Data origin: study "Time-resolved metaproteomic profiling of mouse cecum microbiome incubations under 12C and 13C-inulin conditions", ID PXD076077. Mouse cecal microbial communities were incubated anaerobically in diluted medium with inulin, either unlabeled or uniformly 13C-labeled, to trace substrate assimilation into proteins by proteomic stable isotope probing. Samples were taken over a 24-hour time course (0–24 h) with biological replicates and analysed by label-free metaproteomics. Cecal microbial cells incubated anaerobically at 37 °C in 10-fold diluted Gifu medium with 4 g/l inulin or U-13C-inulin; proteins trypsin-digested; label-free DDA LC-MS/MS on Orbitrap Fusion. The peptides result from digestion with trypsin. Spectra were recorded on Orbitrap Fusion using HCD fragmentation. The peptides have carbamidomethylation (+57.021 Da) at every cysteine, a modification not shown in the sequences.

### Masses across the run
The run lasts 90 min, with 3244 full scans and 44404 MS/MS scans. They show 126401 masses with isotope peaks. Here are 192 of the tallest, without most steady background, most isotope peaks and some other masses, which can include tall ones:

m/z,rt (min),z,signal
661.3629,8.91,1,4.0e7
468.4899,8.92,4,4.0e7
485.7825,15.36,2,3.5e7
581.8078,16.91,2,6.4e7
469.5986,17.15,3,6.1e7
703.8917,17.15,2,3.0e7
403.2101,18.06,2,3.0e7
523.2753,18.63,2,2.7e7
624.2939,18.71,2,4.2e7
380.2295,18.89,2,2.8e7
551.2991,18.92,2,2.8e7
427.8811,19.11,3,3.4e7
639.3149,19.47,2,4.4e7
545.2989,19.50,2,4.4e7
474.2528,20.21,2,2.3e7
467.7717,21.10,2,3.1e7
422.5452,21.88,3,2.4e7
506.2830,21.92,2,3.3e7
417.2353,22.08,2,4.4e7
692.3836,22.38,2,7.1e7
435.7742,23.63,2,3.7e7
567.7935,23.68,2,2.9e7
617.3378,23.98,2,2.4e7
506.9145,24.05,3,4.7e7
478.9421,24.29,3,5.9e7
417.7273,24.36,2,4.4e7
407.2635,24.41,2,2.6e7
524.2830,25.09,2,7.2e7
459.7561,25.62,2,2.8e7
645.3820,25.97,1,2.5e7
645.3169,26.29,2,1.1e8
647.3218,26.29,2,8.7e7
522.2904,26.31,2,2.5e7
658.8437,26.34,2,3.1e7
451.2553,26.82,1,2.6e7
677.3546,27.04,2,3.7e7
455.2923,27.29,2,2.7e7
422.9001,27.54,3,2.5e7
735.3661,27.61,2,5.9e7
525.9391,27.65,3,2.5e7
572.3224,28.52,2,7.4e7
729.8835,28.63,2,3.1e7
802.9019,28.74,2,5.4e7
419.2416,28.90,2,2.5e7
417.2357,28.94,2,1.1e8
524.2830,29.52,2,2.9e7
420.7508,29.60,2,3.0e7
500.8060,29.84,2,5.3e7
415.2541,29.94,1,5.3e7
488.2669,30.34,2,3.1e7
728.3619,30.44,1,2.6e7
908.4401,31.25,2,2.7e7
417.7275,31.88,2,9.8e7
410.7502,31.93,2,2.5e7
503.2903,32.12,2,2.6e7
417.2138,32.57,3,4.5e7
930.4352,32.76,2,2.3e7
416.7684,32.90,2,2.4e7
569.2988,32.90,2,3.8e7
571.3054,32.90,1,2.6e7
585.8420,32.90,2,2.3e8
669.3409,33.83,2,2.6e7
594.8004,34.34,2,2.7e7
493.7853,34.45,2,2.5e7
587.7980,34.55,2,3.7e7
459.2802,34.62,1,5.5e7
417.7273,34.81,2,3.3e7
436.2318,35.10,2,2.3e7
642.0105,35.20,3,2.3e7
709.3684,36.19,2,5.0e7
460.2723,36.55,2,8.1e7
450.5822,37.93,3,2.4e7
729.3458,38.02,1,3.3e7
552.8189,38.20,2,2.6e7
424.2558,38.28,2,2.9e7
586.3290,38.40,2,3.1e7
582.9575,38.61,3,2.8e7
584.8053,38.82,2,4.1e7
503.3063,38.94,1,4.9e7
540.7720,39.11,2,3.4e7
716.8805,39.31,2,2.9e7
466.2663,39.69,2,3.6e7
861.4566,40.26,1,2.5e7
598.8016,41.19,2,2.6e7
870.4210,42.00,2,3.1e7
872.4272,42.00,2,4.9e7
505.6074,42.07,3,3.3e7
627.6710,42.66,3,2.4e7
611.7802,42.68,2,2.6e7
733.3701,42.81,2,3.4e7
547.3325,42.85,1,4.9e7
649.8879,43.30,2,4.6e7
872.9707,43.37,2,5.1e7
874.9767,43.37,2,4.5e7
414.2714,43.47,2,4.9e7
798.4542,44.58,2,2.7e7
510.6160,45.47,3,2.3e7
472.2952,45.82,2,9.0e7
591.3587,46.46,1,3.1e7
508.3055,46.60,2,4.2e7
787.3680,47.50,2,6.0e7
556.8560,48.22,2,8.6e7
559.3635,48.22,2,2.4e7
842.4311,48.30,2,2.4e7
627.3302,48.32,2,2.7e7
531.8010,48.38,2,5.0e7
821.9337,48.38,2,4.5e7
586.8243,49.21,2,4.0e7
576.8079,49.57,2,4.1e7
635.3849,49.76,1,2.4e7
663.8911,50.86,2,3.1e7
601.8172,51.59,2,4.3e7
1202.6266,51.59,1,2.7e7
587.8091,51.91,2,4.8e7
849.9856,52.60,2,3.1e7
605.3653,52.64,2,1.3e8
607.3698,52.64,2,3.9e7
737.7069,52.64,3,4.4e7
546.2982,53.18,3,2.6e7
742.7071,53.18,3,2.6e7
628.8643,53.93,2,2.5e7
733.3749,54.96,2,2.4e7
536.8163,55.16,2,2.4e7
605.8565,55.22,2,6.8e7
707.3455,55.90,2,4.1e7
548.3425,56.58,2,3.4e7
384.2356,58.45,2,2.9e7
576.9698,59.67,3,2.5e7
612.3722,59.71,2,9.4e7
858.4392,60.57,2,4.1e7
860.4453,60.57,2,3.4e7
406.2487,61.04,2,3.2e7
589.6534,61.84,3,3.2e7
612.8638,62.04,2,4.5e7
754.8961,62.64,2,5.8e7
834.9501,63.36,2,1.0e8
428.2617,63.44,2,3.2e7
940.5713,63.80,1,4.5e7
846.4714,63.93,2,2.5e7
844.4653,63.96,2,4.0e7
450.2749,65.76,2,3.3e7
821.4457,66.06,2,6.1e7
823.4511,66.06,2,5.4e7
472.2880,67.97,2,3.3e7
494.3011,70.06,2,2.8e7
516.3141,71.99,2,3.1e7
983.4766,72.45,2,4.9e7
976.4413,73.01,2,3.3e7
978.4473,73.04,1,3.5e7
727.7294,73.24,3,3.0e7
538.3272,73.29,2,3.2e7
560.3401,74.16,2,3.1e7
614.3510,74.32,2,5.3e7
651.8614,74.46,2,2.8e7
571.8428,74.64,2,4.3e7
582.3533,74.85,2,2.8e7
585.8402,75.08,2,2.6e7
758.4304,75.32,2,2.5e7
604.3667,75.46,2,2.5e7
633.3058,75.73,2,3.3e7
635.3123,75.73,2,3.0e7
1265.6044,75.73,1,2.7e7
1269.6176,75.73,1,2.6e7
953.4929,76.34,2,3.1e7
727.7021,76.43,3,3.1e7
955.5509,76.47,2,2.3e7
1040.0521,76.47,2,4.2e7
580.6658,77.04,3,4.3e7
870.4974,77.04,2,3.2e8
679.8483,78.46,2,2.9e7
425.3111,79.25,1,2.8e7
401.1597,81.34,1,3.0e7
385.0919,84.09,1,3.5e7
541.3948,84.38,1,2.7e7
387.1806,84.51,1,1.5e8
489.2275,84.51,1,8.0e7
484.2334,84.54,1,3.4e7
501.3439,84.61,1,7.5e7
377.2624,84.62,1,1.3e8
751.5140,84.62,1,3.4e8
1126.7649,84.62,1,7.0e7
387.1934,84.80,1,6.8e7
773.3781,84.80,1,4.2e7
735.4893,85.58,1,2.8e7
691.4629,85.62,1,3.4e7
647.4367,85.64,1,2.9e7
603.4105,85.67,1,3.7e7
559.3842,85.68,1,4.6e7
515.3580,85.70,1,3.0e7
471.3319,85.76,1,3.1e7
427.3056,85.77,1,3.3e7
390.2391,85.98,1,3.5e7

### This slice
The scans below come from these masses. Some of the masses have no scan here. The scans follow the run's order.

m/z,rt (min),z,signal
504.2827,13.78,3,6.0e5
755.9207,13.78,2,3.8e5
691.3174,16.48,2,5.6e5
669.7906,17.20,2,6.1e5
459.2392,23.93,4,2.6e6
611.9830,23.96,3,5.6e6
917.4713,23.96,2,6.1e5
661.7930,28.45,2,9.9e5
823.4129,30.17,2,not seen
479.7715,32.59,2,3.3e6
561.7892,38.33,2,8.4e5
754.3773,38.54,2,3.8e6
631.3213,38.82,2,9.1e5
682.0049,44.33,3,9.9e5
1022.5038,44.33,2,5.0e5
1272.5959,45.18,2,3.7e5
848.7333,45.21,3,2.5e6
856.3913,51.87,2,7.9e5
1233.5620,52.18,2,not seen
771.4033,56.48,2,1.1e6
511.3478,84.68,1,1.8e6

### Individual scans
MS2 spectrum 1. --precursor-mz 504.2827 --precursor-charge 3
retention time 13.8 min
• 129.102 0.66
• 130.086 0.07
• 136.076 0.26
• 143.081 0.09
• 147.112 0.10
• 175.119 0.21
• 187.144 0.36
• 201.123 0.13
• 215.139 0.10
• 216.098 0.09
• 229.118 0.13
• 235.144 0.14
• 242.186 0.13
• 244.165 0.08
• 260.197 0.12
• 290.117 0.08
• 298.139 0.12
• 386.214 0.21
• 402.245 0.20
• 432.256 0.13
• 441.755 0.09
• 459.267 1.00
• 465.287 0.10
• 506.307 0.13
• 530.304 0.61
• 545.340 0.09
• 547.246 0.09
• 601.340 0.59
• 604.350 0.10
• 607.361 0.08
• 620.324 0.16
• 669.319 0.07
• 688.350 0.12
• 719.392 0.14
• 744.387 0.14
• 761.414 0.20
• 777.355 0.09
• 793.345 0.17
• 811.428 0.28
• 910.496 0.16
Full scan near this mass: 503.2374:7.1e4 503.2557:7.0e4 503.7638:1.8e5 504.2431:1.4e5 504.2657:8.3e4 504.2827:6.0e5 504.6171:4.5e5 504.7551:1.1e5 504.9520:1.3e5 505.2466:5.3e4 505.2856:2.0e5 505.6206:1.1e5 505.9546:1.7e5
Suggested sequence: LKPAEAGSGVAAGGAVR
Certainty: good, 90%
Ion assignments:
  143.081 internal-AA
  175.119 y1
  216.098 internal-AGS
  242.186 b2
  298.139 internal-PAE
  402.245 y4
  459.267 y5
  530.304 y6
  601.340 y7
  811.428 b9
  910.496 b10

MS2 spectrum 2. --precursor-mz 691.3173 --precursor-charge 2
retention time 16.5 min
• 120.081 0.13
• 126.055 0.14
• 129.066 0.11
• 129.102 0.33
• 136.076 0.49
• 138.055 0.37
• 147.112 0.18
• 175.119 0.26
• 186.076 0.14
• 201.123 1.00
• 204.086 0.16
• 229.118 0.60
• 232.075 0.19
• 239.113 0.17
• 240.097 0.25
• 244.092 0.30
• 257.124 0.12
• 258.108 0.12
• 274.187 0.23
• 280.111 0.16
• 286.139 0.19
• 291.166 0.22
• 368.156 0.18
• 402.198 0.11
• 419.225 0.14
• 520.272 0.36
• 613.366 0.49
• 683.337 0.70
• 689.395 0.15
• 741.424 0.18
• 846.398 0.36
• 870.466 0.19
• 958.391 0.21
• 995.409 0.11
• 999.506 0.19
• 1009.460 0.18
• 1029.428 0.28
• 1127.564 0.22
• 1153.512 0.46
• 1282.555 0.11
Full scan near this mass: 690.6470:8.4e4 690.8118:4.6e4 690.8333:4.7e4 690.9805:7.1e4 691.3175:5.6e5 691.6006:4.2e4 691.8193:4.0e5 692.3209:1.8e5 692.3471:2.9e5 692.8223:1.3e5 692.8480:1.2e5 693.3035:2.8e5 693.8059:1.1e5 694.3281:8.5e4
Suggested sequence: VEGSYYYTQSGK
Certainty: firm, 99%
Ion assignments:
  129.102 y1-18
  136.076 Imm-Y
  147.112 y1
  201.123 a2
  229.118 b2
  286.139 b3
  291.166 y3
  402.198 y4-17
  419.225 y4
  520.272 y5
  683.337 y6
  846.398 y7
  1009.460 y8
  1153.512 y10
  1282.555 y11

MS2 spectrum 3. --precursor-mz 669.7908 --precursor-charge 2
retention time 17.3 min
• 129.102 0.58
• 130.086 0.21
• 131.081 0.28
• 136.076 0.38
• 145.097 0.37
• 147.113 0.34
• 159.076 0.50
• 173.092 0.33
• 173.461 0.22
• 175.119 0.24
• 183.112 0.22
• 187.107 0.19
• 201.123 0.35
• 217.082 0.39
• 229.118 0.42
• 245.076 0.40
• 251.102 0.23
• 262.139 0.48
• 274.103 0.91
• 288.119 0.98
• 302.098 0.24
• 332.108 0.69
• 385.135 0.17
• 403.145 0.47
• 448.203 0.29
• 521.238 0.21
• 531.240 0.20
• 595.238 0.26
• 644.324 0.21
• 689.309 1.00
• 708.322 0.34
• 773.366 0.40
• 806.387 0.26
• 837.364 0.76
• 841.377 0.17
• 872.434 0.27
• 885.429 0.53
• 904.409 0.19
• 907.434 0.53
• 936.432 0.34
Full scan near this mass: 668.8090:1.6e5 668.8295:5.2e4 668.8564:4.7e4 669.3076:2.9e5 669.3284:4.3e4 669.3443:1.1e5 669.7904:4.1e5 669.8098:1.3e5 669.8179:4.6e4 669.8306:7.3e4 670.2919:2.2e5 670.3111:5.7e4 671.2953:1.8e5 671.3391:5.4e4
Suggested sequence: TGDEVELM(ox)ADDK
Certainty: firm, 99%
Ion assignments:
  129.102 y1-18
  130.086 y1-17
  131.081 a2
  147.113 y1
  159.076 b2
  262.139 y2
  274.103 b3
  302.098 internal-GDE
  385.135 b4-18
  403.145 b4
  448.203 y4
  531.240 y5-64
  595.238 y5
  644.324 y6-64
  708.322 y6
  773.366 y7-64
  837.364 y7
  872.434 y8-64
  936.432 y8

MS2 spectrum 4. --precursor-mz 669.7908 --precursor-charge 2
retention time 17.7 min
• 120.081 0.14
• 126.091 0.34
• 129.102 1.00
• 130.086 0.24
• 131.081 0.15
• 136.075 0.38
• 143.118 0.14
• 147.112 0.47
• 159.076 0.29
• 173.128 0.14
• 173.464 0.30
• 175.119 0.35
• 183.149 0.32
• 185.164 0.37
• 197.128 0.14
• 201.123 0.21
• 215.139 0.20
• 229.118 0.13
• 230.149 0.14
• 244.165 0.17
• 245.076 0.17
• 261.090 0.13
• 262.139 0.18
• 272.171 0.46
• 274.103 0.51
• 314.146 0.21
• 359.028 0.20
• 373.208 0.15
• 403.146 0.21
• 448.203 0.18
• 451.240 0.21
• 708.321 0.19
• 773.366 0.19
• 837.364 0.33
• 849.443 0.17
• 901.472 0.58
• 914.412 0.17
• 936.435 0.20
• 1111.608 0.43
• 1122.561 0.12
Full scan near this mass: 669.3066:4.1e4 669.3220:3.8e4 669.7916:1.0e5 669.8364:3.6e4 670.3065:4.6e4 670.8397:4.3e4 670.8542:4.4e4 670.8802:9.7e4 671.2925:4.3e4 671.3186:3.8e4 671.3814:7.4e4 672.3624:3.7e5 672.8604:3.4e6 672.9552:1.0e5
Same precursor as scan 3 and at about the same time. Recurring here: that scan's b3, b4, y1, y2, y4, y6, y7 and y8.
Suggested sequence: TGDEVELM(ox)ADDK
Certainty: firm, 99%
Ion assignments:
  129.102 y1-18
  130.086 y1-17
  131.081 a2
  147.112 y1
  159.076 b2
  262.139 y2
  274.103 b3
  403.146 b4
  448.203 y4
  708.321 y6
  773.366 y7-64
  837.364 y7
  936.435 y8

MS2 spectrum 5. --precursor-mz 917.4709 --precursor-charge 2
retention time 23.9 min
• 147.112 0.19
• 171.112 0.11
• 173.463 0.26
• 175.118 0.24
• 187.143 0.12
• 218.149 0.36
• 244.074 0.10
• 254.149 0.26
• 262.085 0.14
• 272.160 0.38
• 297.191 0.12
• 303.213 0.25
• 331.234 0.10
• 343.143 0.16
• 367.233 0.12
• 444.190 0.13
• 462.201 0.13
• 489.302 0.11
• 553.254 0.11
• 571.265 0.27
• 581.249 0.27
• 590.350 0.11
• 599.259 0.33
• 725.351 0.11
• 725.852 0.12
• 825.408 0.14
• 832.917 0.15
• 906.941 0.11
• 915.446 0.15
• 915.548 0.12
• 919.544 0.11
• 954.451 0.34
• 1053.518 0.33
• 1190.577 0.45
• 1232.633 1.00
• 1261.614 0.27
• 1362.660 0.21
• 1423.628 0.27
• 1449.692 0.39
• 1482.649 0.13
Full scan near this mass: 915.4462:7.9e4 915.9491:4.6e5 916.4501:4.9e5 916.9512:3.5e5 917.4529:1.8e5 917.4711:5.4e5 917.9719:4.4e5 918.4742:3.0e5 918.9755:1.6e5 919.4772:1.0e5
Suggested sequence: GITISTAHVEYETEKR
Certainty: firm, 99%
Ion assignments:
  171.112 b2
  175.118 y1
  254.149 b3-18
  272.160 b3
  303.213 y2
  367.233 b4-18
  725.351 y12^2+
  725.852 y12^2+ M+1
  825.408 y6
  954.451 y7
  1053.518 y8
  1190.577 y9
  1261.614 y10
  1362.660 y11
  1449.692 y12
Further peaks fit a co-eluting peptide: CTVTHPESDTLTGTIAK [z=2] - y1 147.112, y2 218.149, b2 262.085, y3 331.234, b4 462.201, y5 489.302, y6 590.350, b5 599.259, y12 1232.633

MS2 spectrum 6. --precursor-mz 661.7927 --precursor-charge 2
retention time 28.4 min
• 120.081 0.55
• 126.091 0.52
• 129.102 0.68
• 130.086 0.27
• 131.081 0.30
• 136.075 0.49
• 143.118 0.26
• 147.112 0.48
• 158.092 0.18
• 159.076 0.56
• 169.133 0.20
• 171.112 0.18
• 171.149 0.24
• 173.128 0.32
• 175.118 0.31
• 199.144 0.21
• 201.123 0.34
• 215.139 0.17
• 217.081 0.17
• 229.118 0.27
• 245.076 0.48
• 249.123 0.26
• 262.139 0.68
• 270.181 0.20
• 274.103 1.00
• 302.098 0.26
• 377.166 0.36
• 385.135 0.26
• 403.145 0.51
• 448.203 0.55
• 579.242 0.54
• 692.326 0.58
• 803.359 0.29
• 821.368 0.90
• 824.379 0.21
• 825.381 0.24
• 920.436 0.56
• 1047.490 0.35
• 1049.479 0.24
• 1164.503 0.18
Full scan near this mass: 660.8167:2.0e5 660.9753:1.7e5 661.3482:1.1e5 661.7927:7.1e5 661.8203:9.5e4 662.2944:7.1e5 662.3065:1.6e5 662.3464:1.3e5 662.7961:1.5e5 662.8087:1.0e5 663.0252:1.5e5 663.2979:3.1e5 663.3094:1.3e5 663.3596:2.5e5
Relative to scan 3, the neutral mass is about 16.00 Da lighter. Shared peaks include scan 3's b2, b3, b4, y1, y2 and y4. Moved by the same mass: scan 3's y5 to 579.242, y6 to 692.326, y7 to 821.368, y8 to 920.436.
Suggested sequence: TGDEVELMADDK
Certainty: firm, 99%
Ion assignments:
  129.102 y1-18
  130.086 y1-17
  131.081 a2
  147.112 y1
  159.076 b2
  201.123 internal-EV-28
  217.081 internal-DE-28
  229.118 internal-EV
  245.076 internal-DE
  262.139 y2
  274.103 b3
  302.098 internal-GDE
  377.166 y3
  385.135 b4-18
  403.145 b4
  448.203 y4
  579.242 y5
  692.326 y6
  803.359 y7-18
  821.368 y7
  920.436 y8
  1049.479 y9
  1164.503 y10

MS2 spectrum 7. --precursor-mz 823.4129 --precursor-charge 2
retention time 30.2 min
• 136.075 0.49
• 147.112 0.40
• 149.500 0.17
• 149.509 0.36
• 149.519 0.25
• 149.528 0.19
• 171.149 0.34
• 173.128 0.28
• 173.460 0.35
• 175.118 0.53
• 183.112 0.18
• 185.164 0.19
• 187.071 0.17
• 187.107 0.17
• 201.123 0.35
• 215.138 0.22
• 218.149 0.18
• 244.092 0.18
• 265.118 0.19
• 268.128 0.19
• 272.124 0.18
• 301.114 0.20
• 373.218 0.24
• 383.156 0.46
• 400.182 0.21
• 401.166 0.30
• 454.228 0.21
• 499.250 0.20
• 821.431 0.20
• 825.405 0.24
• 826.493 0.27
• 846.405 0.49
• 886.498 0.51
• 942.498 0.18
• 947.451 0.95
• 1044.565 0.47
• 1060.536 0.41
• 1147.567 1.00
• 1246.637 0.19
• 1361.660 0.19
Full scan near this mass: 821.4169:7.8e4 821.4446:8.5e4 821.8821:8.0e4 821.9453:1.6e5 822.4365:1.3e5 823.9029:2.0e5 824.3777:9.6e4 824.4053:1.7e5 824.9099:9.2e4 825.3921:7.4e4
Suggested sequence: ENVGVSITGNSTNPTR
Certainty: firm, 98%
Ion assignments:
  175.118 y1
  244.092 b2
  373.218 y3
  383.156 b4-17
  400.182 b4
  499.250 b5
  846.405 y8
  947.451 y9
  1060.536 y10
  1147.567 y11
  1246.637 y12

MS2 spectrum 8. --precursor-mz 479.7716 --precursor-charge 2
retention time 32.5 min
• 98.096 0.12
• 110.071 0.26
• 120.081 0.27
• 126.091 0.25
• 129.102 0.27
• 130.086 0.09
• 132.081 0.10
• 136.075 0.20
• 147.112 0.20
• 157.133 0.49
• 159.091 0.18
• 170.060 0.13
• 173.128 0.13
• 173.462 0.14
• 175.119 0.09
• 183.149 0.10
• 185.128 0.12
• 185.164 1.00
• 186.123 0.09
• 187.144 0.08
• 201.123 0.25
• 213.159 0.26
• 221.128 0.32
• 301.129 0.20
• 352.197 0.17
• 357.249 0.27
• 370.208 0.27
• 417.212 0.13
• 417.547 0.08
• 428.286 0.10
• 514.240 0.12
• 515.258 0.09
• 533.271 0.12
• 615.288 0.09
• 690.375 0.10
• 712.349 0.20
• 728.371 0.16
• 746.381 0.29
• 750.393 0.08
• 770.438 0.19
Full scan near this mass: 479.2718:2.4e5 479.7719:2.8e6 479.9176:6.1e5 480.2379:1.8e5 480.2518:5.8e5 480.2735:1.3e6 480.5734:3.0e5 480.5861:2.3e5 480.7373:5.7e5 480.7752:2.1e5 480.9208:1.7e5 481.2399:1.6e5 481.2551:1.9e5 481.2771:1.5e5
Suggested sequence: IVNVYHTL
Certainty: tentative, 45%
Ion assignments:
  110.071 Imm-H
  136.075 Imm-Y
  185.164 a2
  213.159 b2
  352.197 y3-18
  370.208 y3
  514.240 internal-NVYH
  515.258 y4-18
  533.271 y4
  728.371 y6-18
  746.381 y6

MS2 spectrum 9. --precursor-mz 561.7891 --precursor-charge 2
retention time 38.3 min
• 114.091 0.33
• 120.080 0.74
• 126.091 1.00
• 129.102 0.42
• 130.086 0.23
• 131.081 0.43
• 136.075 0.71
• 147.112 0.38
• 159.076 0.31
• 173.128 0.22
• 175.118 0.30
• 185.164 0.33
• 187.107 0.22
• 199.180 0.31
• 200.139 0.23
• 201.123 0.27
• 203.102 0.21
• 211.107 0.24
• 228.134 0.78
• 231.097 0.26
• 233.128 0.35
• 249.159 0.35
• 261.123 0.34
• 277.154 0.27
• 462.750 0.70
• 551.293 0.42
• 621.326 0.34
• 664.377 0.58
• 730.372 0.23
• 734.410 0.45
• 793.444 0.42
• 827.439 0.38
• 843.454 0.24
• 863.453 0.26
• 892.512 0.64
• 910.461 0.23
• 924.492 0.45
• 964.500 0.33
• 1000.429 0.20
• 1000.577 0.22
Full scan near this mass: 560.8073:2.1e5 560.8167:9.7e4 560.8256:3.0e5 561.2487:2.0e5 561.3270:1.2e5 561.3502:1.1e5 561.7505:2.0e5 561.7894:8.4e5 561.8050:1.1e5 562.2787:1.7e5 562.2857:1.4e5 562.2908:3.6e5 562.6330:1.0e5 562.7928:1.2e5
Suggested sequence: SATELLETMK
Certainty: firm, 99%
Ion assignments:
  129.102 y1-18
  130.086 y1-17
  131.081 a2
  147.112 y1
  159.076 b2
  261.123 y2-17
  621.326 y5
  734.410 y6
  863.453 y7
  964.500 y8

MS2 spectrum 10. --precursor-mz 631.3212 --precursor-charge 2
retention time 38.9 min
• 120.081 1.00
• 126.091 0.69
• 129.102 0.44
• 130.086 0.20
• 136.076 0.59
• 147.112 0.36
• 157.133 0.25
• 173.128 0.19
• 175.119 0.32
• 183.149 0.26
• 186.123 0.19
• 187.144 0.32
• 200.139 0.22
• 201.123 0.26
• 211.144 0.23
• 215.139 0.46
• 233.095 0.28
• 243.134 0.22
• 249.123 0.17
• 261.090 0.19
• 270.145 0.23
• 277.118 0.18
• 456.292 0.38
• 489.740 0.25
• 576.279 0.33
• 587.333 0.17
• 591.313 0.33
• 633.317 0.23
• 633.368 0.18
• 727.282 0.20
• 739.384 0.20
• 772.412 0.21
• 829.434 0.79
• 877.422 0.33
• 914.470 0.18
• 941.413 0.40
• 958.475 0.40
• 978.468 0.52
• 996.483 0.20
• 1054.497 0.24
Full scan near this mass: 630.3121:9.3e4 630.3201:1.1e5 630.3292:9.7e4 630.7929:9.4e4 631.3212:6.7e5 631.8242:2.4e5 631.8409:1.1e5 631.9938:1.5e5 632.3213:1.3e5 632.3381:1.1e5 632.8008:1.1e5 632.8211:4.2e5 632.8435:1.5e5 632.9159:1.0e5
Suggested sequence: VGFEGGQMPLAR
Certainty: firm, 99%
Ion assignments:
  120.081 Imm-F
  129.102 a2
  175.119 y1
  456.292 y4
  587.333 y5
  772.412 y7
  829.434 y8
  958.475 y9

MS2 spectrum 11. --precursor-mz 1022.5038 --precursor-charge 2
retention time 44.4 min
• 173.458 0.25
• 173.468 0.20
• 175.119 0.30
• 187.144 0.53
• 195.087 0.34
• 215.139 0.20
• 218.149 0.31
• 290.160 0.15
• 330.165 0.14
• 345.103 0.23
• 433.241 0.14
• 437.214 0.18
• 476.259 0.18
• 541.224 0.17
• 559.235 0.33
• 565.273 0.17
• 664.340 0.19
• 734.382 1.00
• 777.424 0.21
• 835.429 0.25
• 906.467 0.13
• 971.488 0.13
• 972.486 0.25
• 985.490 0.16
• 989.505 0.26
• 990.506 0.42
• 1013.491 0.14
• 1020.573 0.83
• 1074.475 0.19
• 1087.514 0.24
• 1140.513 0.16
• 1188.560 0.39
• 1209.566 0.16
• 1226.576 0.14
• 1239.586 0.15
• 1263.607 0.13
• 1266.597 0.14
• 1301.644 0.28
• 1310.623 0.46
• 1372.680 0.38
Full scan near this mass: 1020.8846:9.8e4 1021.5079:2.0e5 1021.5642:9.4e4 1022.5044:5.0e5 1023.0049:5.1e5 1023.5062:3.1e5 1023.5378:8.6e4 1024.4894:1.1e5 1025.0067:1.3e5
Suggested sequence: TIDNDLALTDHTPGFGSAAK
Certainty: firm, 99%
Ion assignments:
  187.144 a2
  215.139 b2
  218.149 y2
  330.165 b3
  345.103 internal-DND
  433.241 y5
  541.224 b5-18
  559.235 b5
  734.382 y8
  835.429 y9
  972.486 y10
  1013.491 precursor-18^2+
  1087.514 y11
  1188.560 y12
  1209.566 b11
  1301.644 y13
  1310.623 b12
  1372.680 y14

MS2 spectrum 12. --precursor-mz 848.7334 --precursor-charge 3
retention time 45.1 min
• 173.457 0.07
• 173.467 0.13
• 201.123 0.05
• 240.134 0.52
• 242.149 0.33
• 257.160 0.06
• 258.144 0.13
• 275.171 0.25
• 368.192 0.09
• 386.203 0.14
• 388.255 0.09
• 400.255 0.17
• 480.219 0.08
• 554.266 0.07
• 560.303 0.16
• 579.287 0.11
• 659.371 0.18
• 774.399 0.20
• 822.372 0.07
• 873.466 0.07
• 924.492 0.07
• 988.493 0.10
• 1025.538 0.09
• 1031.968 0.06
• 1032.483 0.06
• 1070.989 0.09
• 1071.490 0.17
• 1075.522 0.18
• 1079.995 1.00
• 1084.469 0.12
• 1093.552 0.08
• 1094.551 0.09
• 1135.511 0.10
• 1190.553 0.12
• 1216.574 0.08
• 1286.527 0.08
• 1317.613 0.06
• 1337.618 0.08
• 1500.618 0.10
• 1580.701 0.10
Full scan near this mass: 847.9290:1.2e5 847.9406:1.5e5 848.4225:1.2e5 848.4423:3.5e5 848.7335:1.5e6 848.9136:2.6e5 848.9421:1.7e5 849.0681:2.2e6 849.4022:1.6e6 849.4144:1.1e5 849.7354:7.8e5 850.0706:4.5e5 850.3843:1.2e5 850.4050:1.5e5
Suggested sequence: GSLQPGTSHVNEFDSDVDVGDLQK
Certainty: firm, 99%
Ion assignments:
  201.123 internal-SL
  240.134 b3-18
  242.149 internal-LQ
  257.160 y2-18
  258.144 b3
  275.171 y2
  368.192 b4-18
  386.203 b4
  388.255 y3
  480.219 internal-HVNE
  560.303 y5
  579.287 internal-PGTSHV
  659.371 y6
  774.399 y7
  873.466 y8
  988.493 y9
  1070.989 y20-18^2+
  1071.490 y20-17^2+
  1075.522 y10
  1079.995 y20^2+
  1135.511 b22^2+
  1190.553 y11
  1337.618 y12
  1580.701 y14

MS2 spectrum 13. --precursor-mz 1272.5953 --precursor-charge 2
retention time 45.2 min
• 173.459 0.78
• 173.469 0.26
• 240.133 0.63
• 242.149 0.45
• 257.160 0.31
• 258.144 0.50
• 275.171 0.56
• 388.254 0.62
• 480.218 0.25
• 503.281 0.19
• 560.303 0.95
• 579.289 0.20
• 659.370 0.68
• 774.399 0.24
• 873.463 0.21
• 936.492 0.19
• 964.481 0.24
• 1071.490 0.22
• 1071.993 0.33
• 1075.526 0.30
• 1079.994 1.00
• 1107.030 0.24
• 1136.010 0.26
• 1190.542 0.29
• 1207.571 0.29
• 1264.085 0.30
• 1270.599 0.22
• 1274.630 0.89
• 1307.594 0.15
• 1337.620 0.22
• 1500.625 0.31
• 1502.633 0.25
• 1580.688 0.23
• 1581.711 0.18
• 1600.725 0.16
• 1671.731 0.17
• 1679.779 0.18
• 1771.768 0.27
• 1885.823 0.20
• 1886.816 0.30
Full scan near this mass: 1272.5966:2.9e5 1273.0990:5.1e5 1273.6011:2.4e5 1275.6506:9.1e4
The same neutral mass as scan 12, in a different charge state and at about the same time. Shared peaks include scan 12's y6, y7, y8, y10, y11, y12, y14 and y20^2+.
Suggested sequence: GSLQPGTSHVNEFDSDVDVGDLQK
Certainty: firm, 99%
Ion assignments:
  240.133 b3-18
  242.149 internal-LQ
  257.160 y2-18
  258.144 b3
  275.171 y2
  388.254 y3
  480.218 internal-HVNE
  503.281 y4
  560.303 y5
  579.289 internal-PGTSHV
  659.370 y6
  774.399 y7
  873.463 y8
  936.492 a10
  964.481 b10
  1071.490 y20-17^2+
  1071.993 y20-17^2+ M+1
  1075.526 y10
  1079.994 y20^2+
  1190.542 y11
  1207.571 b12
  1264.085 precursor-17^2+
  1337.620 y12
  1580.688 y14
  1671.731 b16
  1679.779 y15
  1885.823 b18
  1886.816 y17-17

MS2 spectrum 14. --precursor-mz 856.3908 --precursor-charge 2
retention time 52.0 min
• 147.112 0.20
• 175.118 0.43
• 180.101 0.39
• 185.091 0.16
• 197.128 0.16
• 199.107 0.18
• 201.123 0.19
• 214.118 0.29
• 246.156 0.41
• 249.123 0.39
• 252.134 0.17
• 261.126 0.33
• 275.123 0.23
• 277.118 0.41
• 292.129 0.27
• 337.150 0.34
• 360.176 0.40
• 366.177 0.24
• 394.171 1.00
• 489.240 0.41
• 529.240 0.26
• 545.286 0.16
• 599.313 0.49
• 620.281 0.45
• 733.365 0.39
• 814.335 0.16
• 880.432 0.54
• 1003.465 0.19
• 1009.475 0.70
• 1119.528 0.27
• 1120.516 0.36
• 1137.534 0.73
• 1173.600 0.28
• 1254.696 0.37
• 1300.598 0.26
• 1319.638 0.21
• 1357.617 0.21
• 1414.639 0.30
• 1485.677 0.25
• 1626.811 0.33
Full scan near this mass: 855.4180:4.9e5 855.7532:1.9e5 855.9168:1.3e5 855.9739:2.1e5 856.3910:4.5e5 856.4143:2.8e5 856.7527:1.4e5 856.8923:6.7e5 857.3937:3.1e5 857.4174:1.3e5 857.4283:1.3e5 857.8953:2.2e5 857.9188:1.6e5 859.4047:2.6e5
Suggested sequence: no reliable match

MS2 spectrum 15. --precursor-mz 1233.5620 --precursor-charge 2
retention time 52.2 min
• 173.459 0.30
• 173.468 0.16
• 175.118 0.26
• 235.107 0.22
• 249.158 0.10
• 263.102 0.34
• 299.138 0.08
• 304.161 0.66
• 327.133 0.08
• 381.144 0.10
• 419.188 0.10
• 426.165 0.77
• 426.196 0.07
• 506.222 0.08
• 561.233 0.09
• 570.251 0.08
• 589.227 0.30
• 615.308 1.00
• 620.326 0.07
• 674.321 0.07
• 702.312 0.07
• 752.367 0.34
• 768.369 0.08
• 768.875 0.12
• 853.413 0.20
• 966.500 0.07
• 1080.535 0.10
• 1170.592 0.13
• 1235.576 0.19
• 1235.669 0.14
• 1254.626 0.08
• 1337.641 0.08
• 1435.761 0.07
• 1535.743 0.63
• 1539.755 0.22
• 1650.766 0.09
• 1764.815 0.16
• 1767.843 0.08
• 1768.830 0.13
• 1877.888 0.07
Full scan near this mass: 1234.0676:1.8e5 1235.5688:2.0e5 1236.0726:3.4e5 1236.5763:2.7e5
Suggested sequence: DFYYINDPTQENLTHPVDER
Certainty: firm, 99%
Ion assignments:
  175.118 y1
  235.107 a2
  263.102 b2
  299.138 internal-YY-28
  304.161 y2
  327.133 internal-YY
  419.188 y3
  426.165 b3
  506.222 internal-YIND
  561.233 a4
  570.251 internal-PTQEN
  589.227 b4
  615.308 y5
  674.321 a5
  702.312 b5
  752.367 y6
  768.369 y13^2+
  768.875 y13^2+ M+1
  853.413 y7
  966.500 y8
  1080.535 y9
  1337.641 y11
  1535.743 y13
  1650.766 y14
  1764.815 y15
  1877.888 y16

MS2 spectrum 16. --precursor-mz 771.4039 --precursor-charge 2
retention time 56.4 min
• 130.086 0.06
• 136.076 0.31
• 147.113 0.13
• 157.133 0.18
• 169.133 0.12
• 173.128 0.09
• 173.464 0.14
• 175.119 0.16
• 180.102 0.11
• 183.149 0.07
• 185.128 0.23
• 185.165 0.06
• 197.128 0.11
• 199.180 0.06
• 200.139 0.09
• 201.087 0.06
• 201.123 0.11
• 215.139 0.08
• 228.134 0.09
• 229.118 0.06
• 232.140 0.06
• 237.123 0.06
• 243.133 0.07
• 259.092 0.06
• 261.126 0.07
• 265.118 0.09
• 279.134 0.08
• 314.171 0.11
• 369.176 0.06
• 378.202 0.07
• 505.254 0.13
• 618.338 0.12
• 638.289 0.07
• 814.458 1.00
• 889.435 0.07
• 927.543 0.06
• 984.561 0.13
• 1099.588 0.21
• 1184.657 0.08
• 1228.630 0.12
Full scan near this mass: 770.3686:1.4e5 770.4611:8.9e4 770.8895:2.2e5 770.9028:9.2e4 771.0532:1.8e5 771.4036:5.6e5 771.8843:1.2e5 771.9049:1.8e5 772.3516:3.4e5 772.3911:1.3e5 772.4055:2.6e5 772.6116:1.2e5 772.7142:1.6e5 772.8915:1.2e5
Suggested sequence: LAEEN(deam)GIPVLGICR
Certainty: firm, 99%
Ion assignments:
  157.133 a2
  169.133 internal-PV-28
  175.119 y1
  185.128 b2
  197.128 internal-PV
  201.087 internal-AE
  259.092 internal-EE
  314.171 b3
  505.254 y4
  618.338 y5
  814.458 y7
  927.543 y8
  984.561 y9
  1099.588 y10
  1228.630 y11

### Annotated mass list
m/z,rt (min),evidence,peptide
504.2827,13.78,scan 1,LKPAEAGSGVAAGGAVR
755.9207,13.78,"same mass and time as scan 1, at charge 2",LKPAEAGSGVAAGGAVR
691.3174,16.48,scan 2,VEGSYYYTQSGK
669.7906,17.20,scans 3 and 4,TGDEVELM(ox)ADDK
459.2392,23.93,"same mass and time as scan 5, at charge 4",GITISTAHVEYETEKR
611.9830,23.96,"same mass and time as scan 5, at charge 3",GITISTAHVEYETEKR
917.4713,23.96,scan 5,GITISTAHVEYETEKR
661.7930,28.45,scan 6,TGDEVELMADDK
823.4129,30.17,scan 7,ENVGVSITGNSTNPTR
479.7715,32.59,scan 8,IVNVYHTL (only a guess)
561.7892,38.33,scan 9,SATELLETMK
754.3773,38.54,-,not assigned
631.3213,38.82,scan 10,VGFEGGQMPLAR
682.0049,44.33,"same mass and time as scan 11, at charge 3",TIDNDLALTDHTPGFGSAAK
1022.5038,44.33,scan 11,TIDNDLALTDHTPGFGSAAK
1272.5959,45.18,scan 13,GSLQPGTSHVNEFDSDVDVGDLQK
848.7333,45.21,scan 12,GSLQPGTSHVNEFDSDVDVGDLQK
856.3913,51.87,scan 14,not assigned
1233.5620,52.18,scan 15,DFYYINDPTQENLTHPVDER
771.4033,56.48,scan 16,LAEEN(deam)GIPVLGICR
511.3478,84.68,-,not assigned